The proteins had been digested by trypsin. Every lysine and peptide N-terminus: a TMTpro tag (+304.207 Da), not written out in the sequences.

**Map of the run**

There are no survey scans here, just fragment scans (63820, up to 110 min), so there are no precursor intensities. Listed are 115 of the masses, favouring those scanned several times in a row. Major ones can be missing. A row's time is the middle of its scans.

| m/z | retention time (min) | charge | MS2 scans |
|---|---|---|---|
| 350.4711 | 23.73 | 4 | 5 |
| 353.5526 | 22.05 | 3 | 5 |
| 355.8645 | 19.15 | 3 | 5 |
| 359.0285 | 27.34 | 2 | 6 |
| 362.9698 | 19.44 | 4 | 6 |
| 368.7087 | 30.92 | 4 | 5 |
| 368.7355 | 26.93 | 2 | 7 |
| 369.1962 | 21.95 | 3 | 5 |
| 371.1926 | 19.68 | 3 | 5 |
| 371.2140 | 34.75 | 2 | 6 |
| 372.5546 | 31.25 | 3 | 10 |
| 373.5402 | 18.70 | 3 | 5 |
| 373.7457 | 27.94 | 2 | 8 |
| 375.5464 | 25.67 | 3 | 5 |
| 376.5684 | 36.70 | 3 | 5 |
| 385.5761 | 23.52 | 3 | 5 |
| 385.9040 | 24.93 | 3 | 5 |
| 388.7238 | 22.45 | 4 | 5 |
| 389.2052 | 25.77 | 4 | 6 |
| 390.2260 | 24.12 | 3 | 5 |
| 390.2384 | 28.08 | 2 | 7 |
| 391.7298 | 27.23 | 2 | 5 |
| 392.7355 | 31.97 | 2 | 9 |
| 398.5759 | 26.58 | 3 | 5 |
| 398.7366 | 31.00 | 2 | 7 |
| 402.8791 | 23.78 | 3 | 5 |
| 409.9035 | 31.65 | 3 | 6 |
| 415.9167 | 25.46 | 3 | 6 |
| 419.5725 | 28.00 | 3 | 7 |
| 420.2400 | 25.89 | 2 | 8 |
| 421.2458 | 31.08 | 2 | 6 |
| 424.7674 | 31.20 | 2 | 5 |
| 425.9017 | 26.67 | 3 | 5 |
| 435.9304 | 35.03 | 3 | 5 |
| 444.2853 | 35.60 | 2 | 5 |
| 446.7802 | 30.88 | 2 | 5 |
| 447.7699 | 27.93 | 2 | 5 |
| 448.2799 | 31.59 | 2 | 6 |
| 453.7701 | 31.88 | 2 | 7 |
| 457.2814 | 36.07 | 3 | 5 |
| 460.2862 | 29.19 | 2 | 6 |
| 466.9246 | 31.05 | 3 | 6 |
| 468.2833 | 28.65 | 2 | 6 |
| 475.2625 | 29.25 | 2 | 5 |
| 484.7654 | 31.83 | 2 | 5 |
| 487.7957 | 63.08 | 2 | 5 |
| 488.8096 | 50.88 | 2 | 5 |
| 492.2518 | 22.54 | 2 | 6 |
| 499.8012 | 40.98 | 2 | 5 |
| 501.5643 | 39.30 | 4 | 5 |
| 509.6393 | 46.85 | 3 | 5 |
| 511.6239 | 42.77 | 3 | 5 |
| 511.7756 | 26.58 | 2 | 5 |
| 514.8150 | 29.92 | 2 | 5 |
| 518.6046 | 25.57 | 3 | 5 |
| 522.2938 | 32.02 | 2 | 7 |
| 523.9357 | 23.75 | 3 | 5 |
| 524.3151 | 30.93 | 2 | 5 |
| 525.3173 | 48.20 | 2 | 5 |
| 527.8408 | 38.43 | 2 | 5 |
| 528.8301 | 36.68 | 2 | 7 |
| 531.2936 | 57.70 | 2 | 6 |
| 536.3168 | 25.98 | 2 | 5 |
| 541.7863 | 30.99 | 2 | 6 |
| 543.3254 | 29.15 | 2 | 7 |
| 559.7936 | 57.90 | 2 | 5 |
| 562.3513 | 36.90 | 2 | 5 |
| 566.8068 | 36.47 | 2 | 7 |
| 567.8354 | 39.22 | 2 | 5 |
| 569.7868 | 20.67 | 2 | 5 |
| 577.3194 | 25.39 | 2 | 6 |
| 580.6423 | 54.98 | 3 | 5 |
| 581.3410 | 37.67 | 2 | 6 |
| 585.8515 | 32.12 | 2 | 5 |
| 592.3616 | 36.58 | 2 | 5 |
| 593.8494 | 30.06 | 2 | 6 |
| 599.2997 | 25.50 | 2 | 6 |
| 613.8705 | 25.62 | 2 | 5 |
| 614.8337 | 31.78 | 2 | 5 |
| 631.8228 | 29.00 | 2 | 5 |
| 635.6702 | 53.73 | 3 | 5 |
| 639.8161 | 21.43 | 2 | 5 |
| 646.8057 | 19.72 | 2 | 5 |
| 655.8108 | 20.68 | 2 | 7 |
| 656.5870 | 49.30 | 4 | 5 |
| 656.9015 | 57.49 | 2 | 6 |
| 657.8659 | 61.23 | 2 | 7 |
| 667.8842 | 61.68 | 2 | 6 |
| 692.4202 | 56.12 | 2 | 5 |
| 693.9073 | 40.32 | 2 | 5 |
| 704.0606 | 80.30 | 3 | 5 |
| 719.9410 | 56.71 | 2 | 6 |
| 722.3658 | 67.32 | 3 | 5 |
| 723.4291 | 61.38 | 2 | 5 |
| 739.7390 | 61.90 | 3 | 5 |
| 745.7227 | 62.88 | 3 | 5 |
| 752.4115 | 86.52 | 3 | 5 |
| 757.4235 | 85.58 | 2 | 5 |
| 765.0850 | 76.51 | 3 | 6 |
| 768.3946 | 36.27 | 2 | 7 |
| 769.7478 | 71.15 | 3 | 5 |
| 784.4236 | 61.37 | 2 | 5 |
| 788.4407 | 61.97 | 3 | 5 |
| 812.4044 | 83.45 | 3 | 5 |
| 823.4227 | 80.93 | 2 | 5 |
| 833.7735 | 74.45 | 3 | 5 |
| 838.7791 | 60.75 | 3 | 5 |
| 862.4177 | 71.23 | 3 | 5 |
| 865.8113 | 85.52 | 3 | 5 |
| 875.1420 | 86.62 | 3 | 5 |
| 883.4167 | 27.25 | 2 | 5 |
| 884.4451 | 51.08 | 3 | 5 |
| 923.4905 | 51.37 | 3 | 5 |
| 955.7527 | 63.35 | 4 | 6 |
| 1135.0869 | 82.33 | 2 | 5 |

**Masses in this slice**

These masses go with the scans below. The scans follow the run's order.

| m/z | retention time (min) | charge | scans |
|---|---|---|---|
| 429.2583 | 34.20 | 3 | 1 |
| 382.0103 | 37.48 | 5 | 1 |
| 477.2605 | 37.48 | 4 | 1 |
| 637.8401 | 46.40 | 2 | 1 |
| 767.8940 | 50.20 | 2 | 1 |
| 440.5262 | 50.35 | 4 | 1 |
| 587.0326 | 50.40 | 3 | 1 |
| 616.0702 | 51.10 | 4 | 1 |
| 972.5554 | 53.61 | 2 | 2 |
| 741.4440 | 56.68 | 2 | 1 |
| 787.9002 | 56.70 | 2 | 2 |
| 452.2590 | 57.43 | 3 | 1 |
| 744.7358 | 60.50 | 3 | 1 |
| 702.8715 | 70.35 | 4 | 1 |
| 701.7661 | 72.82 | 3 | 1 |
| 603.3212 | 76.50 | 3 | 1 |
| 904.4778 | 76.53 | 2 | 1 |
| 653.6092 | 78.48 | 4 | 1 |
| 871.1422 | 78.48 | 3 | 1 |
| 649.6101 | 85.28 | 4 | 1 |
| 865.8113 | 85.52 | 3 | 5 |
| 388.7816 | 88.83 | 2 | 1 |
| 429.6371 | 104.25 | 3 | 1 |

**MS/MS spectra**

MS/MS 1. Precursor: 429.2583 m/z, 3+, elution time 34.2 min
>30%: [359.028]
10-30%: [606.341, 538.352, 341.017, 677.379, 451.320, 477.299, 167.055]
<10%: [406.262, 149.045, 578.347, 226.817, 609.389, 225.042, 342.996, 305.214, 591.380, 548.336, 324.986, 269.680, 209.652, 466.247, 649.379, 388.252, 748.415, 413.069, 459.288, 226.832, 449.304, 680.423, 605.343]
Candidate: TAEAASK
Chance of being right: 99%
Other candidates: none
Peak identities: b3 at 606.341, y2 at 538.352, b4 at 677.379, y1 at 451.320, b2 at 477.299, b1 at 406.262, a3 at 578.347, y3 at 609.389, intact tag at 305.214, y3-18 at 591.380, y2^2 at 269.680, a4 at 649.379, b5 at 748.415, b2-18 at 459.288, a2 at 449.304, y4 at 680.423

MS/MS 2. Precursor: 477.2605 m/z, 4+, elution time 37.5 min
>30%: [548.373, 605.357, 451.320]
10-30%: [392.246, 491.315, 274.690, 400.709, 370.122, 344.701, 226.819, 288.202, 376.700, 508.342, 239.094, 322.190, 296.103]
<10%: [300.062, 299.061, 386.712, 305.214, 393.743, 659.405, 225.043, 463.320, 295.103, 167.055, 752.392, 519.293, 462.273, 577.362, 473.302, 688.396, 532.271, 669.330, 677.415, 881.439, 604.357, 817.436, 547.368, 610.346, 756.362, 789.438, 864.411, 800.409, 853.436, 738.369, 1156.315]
Candidate: LRPDHNLSHEDIR
Chance of being right: 90%
Other candidates: none
Peak identities: y2 at 288.202, intact tag at 305.214, b4^2 at 393.743, b6^2 at 519.293, b5^2 at 462.273, y4 at 532.271, y5 at 669.330, b8-18^2 at 610.346, y6 at 756.362
Further peaks fit a co-eluting peptide: SVNM[Oxidation]EPK (3+), giving y1 at 451.320, b2 at 491.315, y2 at 548.373, b3 at 605.357, y3 at 677.415, b4 at 752.392, b5 at 881.439

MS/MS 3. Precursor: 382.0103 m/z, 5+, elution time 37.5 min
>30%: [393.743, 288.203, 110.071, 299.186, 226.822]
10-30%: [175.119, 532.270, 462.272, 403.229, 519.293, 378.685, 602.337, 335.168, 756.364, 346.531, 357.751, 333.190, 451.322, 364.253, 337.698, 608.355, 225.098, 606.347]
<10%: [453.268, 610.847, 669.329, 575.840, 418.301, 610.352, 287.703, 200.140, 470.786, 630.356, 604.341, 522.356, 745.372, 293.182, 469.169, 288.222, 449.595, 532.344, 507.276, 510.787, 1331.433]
Same neutral mass as scan 2, at another charge and at about the same time. Recurring here: that scan's b4^2, b5^2, b6^2, y2, y4, y5 and y6.
Candidate: LRPDHNLSHEDIR
Chance of being right: 99%
Other candidates: none
Peak identities: b4^2 at 393.743, y2 at 288.203, immonium H at 110.071, y1 at 175.119, y4 at 532.270, b5^2 at 462.272, y3 at 403.229, b6^2 at 519.293, y6^2 at 378.685, y5^2 at 335.168, y6 at 756.364, b6^3 at 346.531, int. SH at 225.098, b5-18^2 at 453.268, y5 at 669.329, b7^2 at 575.840, b1 at 418.301, b8-18^2 at 610.352, b2^2 at 287.703, int. SHED at 469.169

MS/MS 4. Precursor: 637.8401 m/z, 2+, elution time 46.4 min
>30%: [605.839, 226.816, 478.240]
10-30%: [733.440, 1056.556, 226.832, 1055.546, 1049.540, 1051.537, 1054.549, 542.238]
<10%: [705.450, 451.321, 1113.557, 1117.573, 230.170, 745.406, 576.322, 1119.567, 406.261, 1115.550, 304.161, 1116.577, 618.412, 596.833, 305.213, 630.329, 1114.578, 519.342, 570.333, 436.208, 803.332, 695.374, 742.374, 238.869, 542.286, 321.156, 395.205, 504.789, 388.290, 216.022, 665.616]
Candidate: TIVDM[Oxidation]GYR
Chance of being right: 90%
Other candidates: none
Peak identities: precursor-64^2 at 605.839, y4-64 at 478.240, b4 at 733.440, y4 at 542.238, a4 at 705.450, b1 at 406.261, b3 at 618.412, intact tag at 305.213, b2 at 519.342, y2-17 at 321.156, y3 at 395.205

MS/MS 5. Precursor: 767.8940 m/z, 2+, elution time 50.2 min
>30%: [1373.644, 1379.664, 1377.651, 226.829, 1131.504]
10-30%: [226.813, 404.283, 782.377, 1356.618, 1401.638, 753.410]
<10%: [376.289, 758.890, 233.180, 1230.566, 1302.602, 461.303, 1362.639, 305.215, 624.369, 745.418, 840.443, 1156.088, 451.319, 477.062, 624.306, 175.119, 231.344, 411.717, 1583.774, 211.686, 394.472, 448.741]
Candidate: VGYESASQFSR
Chance of being right: 99%
Other candidates: none
Peak identities: y10 at 1131.504, b1 at 404.283, y7 at 782.377, b4 at 753.410, a1 at 376.289, precursor-18^2 at 758.890, b2 at 461.303, intact tag at 305.215, b3 at 624.369, b5 at 840.443, y5 at 624.306, y1 at 175.119

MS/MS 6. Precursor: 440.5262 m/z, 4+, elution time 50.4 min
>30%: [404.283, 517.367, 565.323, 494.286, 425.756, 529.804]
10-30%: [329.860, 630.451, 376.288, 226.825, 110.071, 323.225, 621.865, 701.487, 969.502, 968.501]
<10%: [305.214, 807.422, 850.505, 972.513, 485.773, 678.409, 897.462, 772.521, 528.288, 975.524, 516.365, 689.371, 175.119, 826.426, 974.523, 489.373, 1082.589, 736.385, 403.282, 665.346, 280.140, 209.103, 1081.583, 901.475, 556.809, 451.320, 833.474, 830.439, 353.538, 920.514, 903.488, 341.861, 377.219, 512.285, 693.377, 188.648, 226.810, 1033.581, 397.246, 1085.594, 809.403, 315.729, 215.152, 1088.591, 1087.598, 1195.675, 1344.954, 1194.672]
Candidate: VILAETEILK + a sodium ion in place of a proton (+21.982 Da) (site open)
Chance of being right: 90%
Other candidates: none
Peak identities: b1 at 404.283, b2 at 517.367, y7^2 at 565.323, y6^2 at 529.804, b3 at 630.451, a1 at 376.288, y8^2 at 621.865, b4 at 701.487, intact tag at 305.214, y9^2 at 678.409, a2 at 489.373, y7-17^2 at 556.809, y1 at 451.320, b8 at 1195.675

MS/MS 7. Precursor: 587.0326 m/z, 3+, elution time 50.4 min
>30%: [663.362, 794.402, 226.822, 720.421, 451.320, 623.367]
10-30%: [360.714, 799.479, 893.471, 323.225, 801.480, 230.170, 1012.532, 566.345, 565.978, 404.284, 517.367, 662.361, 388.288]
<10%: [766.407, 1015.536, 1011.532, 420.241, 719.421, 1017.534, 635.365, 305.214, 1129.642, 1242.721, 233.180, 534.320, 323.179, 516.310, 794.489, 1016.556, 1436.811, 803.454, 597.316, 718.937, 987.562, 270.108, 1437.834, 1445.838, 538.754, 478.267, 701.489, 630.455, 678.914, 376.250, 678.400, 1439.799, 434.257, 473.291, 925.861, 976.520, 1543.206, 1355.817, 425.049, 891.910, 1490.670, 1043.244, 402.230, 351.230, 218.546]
Candidate: VILAETEILK plus a sodium ion in place of a proton (+21.982 Da), site not determined
Chance of being right: 35%
Other candidates: none
Peak identities: y1 at 451.320, b1 at 404.284, b2 at 517.367, intact tag at 305.214, y7 at 1129.642, y8 at 1242.721, b4 at 701.489, b3 at 630.455, y9^2 at 678.400, y9 at 1355.817

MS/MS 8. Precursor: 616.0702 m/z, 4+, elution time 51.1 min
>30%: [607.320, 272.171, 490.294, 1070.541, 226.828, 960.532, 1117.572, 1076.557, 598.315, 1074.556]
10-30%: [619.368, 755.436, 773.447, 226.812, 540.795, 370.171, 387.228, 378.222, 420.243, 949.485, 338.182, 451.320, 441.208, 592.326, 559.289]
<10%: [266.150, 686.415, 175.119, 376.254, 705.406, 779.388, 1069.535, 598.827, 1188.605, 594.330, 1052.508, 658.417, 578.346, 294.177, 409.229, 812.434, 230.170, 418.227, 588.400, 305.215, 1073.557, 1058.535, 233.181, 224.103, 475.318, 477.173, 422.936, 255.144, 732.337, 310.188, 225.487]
Candidate: AGGPVSMPSGQAPASNEPLHPR
Chance of being right: 99%
Other candidates: none
Peak identities: y2 at 272.171, b3 at 490.294, y10 at 1117.572, y5 at 619.368, b6-18 at 755.436, b6 at 773.447, int. PSGQ at 370.171, y8 at 949.485, int. PSGQA at 441.208, y10^2 at 559.289, b5 at 686.415, y1 at 175.119, b1 at 376.254, y15^2 at 779.388, y11 at 1188.605, a5 at 658.417, y3 at 409.229, intact tag at 305.215, y2-17 at 255.144, y5^2 at 310.188

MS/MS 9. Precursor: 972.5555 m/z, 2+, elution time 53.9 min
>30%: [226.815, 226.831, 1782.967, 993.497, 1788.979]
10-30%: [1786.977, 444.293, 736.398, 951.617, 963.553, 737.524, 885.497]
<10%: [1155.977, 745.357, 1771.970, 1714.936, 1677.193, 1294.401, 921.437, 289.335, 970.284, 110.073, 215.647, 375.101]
Candidate: KVDQEYEGIVR
Chance of being right: 99%
Other candidates: none
Peak identities: y8 at 993.497, y4 at 444.293, y6 at 736.398, b3 at 951.617, precursor-18^2 at 963.553, b1 at 737.524, b10^2 at 885.497

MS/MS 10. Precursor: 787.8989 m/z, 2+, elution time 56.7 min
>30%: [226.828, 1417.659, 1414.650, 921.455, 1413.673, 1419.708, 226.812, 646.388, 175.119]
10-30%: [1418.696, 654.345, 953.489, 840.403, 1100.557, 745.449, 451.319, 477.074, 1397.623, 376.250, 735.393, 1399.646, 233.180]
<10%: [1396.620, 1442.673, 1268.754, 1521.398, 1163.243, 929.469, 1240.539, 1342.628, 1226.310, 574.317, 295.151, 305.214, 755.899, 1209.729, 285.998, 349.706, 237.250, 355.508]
Candidate: AYDGEIFYHR
Chance of being right: 99%
Other candidates: none
Peak identities: y7 at 921.455, y1 at 175.119, b3 at 654.345, b6 at 953.489, b5 at 840.403, b7 at 1100.557, b1 at 376.250, y5 at 735.393, y2-17 at 295.151, intact tag at 305.214

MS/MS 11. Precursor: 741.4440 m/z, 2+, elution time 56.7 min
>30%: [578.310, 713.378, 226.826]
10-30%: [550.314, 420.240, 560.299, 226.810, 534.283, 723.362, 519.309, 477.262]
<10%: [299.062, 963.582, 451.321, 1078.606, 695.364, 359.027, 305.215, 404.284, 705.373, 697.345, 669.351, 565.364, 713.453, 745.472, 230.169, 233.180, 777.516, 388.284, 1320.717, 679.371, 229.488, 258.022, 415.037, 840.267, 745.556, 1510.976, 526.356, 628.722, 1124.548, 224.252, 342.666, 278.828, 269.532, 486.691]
Candidate: VN[Deamidated]ADIVNK
Chance of being right: 70%
Other candidates: none
Peak identities: b2 at 519.309, y6 at 963.582, y1 at 451.321, y7 at 1078.606, intact tag at 305.215, b1 at 404.284, b4 at 705.373, y2 at 565.364, y4 at 777.516

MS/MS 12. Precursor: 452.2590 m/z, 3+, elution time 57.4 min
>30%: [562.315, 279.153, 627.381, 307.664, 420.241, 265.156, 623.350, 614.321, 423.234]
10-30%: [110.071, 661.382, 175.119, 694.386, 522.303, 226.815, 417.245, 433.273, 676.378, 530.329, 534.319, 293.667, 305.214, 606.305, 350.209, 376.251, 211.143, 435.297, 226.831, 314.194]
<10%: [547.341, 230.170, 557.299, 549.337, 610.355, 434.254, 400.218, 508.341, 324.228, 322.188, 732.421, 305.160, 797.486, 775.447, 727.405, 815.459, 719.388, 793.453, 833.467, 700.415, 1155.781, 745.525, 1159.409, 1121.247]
Candidate: AGEVATVTFR
Chance of being right: 99%
Other candidates: none
Peak identities: b3 at 562.315, y7^3 at 265.156, y5 at 623.350, y3 at 423.234, b4 at 661.382, y1 at 175.119, y6 at 694.386, y4 at 522.303, b2 at 433.273, y6-18 at 676.378, a3 at 534.319, intact tag at 305.214, b1 at 376.251, y2 at 322.188, b5 at 732.421, y2-17 at 305.160, y7-18 at 775.447, b6-18 at 815.459, y7 at 793.453, b6 at 833.467
Further peaks fit a co-eluting peptide: DHGIPILER (3+), giving y3 at 417.245, y4 at 530.329, b2 at 557.299, b3 at 614.321, y5 at 627.381, b4 at 727.405, y7 at 797.486

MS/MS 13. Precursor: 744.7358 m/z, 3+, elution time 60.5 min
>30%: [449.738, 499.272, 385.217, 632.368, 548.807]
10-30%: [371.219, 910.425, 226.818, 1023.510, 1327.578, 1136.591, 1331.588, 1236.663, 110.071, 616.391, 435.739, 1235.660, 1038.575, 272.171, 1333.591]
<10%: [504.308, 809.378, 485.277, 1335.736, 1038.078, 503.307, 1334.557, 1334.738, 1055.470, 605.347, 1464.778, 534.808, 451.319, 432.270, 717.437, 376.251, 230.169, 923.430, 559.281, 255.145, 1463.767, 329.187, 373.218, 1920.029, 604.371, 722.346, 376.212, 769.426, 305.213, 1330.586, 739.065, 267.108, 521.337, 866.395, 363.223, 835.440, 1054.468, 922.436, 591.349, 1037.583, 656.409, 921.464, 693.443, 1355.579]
Candidate: AQQHEVVLLTSYGETPR
Chance of being right: 99%
Other candidates: none
Peak identities: b5^2 at 449.738, b6^2 at 499.272, b4^2 at 385.217, b3 at 632.368, b7^2 at 548.807, y8 at 910.425, y9 at 1023.510, y10 at 1136.591, y11 isotope at 1236.663, immonium H at 110.071, y11 at 1235.660, y2 at 272.171, b2 at 504.308, y7 at 809.378, y12 isotope at 1335.736, y12 at 1334.738, b8^2 at 605.347, y13 isotope at 1464.778, b1 at 376.251, y5 at 559.281, y2-17 at 255.145, y13 at 1463.767, y3 at 373.218, a3 at 604.371, y6 at 722.346, b4-18^2 at 376.212, b4 at 769.426, intact tag at 305.213, precursor-17^3 at 739.065, int. HE at 267.108

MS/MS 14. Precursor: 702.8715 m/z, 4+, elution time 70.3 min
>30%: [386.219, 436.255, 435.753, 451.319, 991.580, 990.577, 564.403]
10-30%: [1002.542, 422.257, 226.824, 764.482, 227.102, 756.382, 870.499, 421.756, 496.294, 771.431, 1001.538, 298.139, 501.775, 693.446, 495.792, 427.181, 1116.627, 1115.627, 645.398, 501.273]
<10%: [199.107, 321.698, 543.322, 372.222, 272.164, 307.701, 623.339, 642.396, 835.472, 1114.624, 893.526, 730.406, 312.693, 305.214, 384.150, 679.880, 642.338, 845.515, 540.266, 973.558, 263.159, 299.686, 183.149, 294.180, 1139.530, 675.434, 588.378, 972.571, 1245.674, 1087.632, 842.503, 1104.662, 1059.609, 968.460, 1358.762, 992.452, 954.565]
Candidate: SSYNPDGNPLTIGEDVTVGHK
Chance of being right: 90%
Other candidates: none
Peak identities: y1 at 451.319, b4 at 756.382, y3 at 645.398, y9^2 at 623.339, y13^2 at 835.472, y11^2 at 730.406, intact tag at 305.214, y10^2 at 679.880, b3 at 642.338, y5 at 845.515, b8 at 1139.530, y2 at 588.378, y9 at 1245.674, y7 at 1059.609, b6 at 968.460, y10 at 1358.762
Further peaks fit a co-eluting peptide: HTVEVMIPEAEIK (3+), giving b2 at 543.322, y2 at 564.403, y3 at 693.446, y4 at 764.482, b4 at 771.431, b5 at 870.499, y5 at 893.526, y6 at 990.577, b6 at 1001.538, b7 at 1114.624

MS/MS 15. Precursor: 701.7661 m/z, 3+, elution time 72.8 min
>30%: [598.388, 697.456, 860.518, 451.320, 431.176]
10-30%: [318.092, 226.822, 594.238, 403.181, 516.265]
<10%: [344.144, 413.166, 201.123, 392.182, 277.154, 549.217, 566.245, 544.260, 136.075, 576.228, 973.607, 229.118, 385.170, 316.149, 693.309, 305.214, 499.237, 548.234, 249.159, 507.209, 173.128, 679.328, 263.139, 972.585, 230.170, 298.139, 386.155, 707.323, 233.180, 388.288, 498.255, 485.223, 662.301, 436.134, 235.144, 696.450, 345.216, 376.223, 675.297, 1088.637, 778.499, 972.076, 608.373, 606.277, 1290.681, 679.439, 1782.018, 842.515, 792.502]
Candidate: unassigned

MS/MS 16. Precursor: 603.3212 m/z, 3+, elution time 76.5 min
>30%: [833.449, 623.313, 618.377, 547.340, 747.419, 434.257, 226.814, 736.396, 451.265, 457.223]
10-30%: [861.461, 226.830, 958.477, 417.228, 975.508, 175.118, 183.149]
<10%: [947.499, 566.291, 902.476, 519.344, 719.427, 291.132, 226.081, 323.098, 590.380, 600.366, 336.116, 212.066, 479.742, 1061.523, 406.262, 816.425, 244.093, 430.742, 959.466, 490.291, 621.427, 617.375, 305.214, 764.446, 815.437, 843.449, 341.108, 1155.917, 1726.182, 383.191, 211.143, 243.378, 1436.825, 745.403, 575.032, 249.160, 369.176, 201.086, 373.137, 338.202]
Candidate: ELAENNPLGDYLR
Chance of being right: 99%
Other candidates: none
Peak identities: y7 at 833.449, y5 at 623.313, b3 at 618.377, b2 at 547.340, b4 at 747.419, b1 at 434.257, y6 at 736.396, y3 at 451.265, b5 at 861.461, b6-17 at 958.477, y7^2 at 417.228, b6 at 975.508, y1 at 175.118, int. PL-28 at 183.149, y8 at 947.499, y4 at 566.291, a2 at 519.344, a4 at 719.427, int. EN-18 at 226.081, a3 at 590.380, b3-18 at 600.366, int. GDY at 336.116, a1 at 406.262, y7-17 at 816.425, int. EN at 244.093, intact tag at 305.214, y7-18 at 815.437, b5-18 at 843.449, int. PLGD at 383.191, int. PL at 211.143, int. AE at 201.086

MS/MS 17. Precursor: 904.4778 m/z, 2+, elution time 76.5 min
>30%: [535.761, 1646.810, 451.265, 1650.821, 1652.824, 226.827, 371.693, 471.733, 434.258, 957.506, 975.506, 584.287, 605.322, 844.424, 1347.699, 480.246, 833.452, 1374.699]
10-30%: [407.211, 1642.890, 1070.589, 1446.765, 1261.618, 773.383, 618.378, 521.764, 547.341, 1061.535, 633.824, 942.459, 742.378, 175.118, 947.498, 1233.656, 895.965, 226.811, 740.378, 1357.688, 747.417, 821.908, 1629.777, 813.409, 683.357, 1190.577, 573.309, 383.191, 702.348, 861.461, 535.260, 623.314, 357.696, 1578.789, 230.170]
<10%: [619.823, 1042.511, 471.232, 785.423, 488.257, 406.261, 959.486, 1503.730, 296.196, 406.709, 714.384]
Same neutral mass as scan 16, in a different charge state and at about the same time. Recurring here: scan 16's b4, b5, b6, y1, y3, y5, y7 and y8.
Candidate: ELAENNPLGDYLR
Chance of being right: 99%
Other candidates: none
Peak identities: y3 at 451.265, b1 at 434.258, b6 at 975.506, y7 at 833.452, y12 at 1374.699, y11 at 1261.618, b3 at 618.378, b2 at 547.341, y9 at 1061.535, y1 at 175.118, y8 at 947.498, precursor-17^2 at 895.965, b10 at 1357.688, b4 at 747.417, y10 at 1190.577, int. PLGD at 383.191, b5 at 861.461, y5 at 623.314, a1 at 406.261, b11-17 at 1503.730
Further peaks fit a co-eluting peptide: NADHAEQPVVNYLLAAEAAQQR (3+), giving y5 at 573.309, b3 at 605.322, y6 at 702.348, b4 at 742.378, y7 at 773.383, y8 at 844.424, b6 at 942.459, y9 at 957.506, y10 at 1070.589, y11 at 1233.656, y12 at 1347.699, y13 at 1446.765, y15 at 1642.890

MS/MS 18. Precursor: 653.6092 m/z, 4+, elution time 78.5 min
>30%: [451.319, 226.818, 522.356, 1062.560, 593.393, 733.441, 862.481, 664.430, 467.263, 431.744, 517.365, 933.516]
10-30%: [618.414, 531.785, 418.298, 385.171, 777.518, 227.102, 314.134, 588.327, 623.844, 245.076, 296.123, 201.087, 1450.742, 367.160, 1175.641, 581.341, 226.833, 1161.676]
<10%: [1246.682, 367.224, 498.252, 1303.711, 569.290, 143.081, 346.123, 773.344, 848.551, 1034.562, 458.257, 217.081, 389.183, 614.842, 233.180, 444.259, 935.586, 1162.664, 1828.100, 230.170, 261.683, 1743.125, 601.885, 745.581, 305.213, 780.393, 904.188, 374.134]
Candidate: LVTDEAELAGM[Oxidation]PESALAAAK
Chance of being right: 99%
Other candidates: none
Peak identities: y1 at 451.319, y2 at 522.356, b7 at 1062.560, y3 at 593.393, b4 at 733.441, b5 at 862.481, y4 at 664.430, b2 at 517.365, b6 at 933.516, b3 at 618.414, b1 at 418.298, int. PESA at 385.171, y5 at 777.518, int. PE at 227.102, int. PES at 314.134, int. DE at 245.076, int. PES-18 at 296.123, int. EA at 201.087, b11 at 1450.742, b8 at 1175.641, y9^2 at 581.341, y9 at 1161.676, b9 at 1246.682, int. PESAL at 498.252, b10 at 1303.711, int. PESALA at 569.290, int. AA at 143.081, int. TDE at 346.123, y6 at 848.551, a7 at 1034.562, int. TD at 217.081, int. LAGM[Oxidation] at 389.183, y7 at 935.586, y2^2 at 261.683, intact tag at 305.213

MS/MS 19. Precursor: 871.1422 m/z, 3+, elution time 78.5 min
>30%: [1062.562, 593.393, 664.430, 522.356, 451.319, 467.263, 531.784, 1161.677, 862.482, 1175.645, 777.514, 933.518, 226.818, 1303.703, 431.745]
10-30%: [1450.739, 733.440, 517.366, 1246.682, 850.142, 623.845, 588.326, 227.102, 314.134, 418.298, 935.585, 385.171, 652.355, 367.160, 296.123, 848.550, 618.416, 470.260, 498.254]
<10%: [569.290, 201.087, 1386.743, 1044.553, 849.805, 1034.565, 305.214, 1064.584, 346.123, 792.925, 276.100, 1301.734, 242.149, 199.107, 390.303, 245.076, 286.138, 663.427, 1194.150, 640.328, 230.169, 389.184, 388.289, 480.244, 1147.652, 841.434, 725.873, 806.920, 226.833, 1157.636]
The same neutral mass as scan 18, in a different charge state and at about the same time. Recurring here: that scan's y1, y2, y3, y4, y5, y6, y7 and y9.
Candidate: LVTDEAELAGM[Oxidation]PESALAAAK
Chance of being right: 99%
Other candidates: none
Peak identities: b7 at 1062.562, y3 at 593.393, y4 at 664.430, y2 at 522.356, y1 at 451.319, y9 at 1161.677, b5 at 862.482, b8 at 1175.645, y5 at 777.514, b6 at 933.518, b10 at 1303.703, b11 at 1450.739, b4 at 733.440, b2 at 517.366, b9 at 1246.682, int. PE at 227.102, int. PES at 314.134, b1 at 418.298, y7 at 935.585, int. PESA at 385.171, int. PES-18 at 296.123, y6 at 848.550, b3 at 618.416, int. PESAL at 498.254, int. PESALA at 569.290, int. EA at 201.087, b11-64 at 1386.743, b7-18 at 1044.553, precursor-64^3 at 849.805, a7 at 1034.565, intact tag at 305.214, int. TDE at 346.123, int. AGM[Oxidation] at 276.100, y11-64 at 1301.734, int. LAG at 242.149, int. PE-28 at 199.107, a1 at 390.303, int. DE at 245.076, int. LAGM[Oxidation] at 389.184, a8 at 1147.652, b8-18 at 1157.636

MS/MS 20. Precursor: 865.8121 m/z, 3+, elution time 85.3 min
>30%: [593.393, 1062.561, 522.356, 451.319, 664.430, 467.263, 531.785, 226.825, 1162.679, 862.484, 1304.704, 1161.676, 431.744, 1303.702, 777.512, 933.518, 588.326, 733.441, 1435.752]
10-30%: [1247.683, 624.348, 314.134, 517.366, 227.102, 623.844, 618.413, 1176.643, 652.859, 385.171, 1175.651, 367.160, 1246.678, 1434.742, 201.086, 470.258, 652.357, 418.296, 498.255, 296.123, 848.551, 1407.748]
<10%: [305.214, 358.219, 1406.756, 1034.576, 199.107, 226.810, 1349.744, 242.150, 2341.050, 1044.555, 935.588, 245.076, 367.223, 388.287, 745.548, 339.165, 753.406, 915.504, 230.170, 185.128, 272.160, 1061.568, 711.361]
Compared with scan 19, this peptide measures about 15.99 Da lighter. The peaks in common include scan 19's y1, y2, y3, y4, y5, y6, y7 and y9. Moved by the same mass: that scan's b11 to 1434.742.
Candidate: LVTDEAELAGMPESALAAAK
Chance of being right: 99%
Other candidates: none
Peak identities: y3 at 593.393, b7 at 1062.561, y2 at 522.356, y1 at 451.319, y4 at 664.430, y9 isotope at 1162.679, b5 at 862.484, b10 isotope at 1304.704, y9 at 1161.676, b10 at 1303.702, y5 at 777.512, b6 at 933.518, b4 at 733.441, int. PES at 314.134, b2 at 517.366, int. PE at 227.102, b3 at 618.413, int. PESA at 385.171, b8 at 1175.651, b9 at 1246.678, b11 at 1434.742, int. EA at 201.086, b1 at 418.296, int. PESAL at 498.255, int. PES-18 at 296.123, y6 at 848.551, a11 isotope at 1407.748, intact tag at 305.214, a11 at 1406.756, int. PE-28 at 199.107, y11 at 1349.744, int. LAG at 242.150, b7-18 at 1044.555, y7 at 935.588, int. DE at 245.076, b6-18 at 915.504, int. LA at 185.128, int. SAL at 272.160

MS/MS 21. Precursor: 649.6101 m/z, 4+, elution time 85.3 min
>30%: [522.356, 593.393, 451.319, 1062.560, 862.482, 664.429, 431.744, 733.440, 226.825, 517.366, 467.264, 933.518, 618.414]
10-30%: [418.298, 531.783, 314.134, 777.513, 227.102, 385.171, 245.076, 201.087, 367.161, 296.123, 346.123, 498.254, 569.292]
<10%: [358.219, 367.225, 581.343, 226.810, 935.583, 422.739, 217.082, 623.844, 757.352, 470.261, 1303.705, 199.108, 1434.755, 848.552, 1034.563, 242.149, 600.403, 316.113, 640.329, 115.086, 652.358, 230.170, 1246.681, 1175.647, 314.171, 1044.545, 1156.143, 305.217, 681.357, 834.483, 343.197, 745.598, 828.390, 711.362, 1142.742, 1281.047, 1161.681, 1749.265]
Same neutral mass as scan 20, in a different charge state and at about the same time. The peaks in common include that scan's y1, y2, y3, y4, y5, y6, y7 and y9.
Candidate: LVTDEAELAGMPESALAAAK
Chance of being right: 99%
Other candidates: none
Peak identities: y2 at 522.356, y3 at 593.393, y1 at 451.319, b7 at 1062.560, b5 at 862.482, y4 at 664.429, b4 at 733.440, b2 at 517.366, b6 at 933.518, b3 at 618.414, b1 at 418.298, int. PES at 314.134, y5 at 777.513, int. PE at 227.102, int. PESA at 385.171, int. DE at 245.076, int. EA at 201.087, int. PES-18 at 296.123, int. TDE at 346.123, int. PESAL at 498.254, int. PESALA at 569.292, y9^2 at 581.343, y7 at 935.583, int. TD at 217.082, b10 at 1303.705, int. PE-28 at 199.108, b11 at 1434.755, y6 at 848.552, a7 at 1034.563, int. LAG at 242.149, b3-18 at 600.403, int. DEA at 316.113, b9 at 1246.681, b8 at 1175.647, int. AEL at 314.171, b7-18 at 1044.545, a5 at 834.483, int. SALA at 343.197, y9 at 1161.681

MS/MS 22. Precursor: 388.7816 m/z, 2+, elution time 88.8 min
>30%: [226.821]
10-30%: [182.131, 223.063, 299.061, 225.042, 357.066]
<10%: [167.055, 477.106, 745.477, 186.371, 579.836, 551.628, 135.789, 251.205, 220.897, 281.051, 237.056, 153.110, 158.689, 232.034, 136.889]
Candidate: no confident match

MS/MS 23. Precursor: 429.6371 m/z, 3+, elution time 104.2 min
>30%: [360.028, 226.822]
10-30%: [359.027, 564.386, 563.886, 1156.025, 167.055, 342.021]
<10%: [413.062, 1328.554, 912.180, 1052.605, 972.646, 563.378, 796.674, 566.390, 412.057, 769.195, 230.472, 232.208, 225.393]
Candidate: unknown

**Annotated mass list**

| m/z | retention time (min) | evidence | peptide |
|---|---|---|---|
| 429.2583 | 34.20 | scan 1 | TAEAASK |
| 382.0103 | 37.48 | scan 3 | LRPDHNLSHEDIR |
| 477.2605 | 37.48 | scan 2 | LRPDHNLSHEDIR |
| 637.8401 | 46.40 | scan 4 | TIVDM[Oxidation]GYR |
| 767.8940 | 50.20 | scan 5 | VGYESASQFSR |
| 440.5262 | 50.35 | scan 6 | VILAETEILK and a sodium ion in place of a proton (+21.982 Da), position not fixed by the fragments |
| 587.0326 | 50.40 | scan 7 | VILAETEILK + a sodium ion in place of a proton (+21.982 Da) (site open) (only a guess) |
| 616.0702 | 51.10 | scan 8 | AGGPVSMPSGQAPASNEPLHPR |
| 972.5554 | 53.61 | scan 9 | KVDQEYEGIVR |
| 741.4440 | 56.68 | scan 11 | VN[Deamidated]ADIVNK (uncertain) |
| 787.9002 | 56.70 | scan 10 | AYDGEIFYHR |
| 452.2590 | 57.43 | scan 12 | AGEVATVTFR |
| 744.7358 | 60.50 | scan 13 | AQQHEVVLLTSYGETPR |
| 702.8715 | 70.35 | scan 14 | SSYNPDGNPLTIGEDVTVGHK |
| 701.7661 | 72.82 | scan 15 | unknown |
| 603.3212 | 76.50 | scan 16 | ELAENNPLGDYLR |
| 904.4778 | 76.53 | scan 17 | ELAENNPLGDYLR |
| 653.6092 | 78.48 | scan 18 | LVTDEAELAGM[Oxidation]PESALAAAK |
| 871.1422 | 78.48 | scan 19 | LVTDEAELAGM[Oxidation]PESALAAAK |
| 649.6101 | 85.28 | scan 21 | LVTDEAELAGMPESALAAAK |
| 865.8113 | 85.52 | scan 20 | LVTDEAELAGMPESALAAAK |
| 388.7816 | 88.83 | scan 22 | unknown |
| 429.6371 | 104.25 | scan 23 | unknown |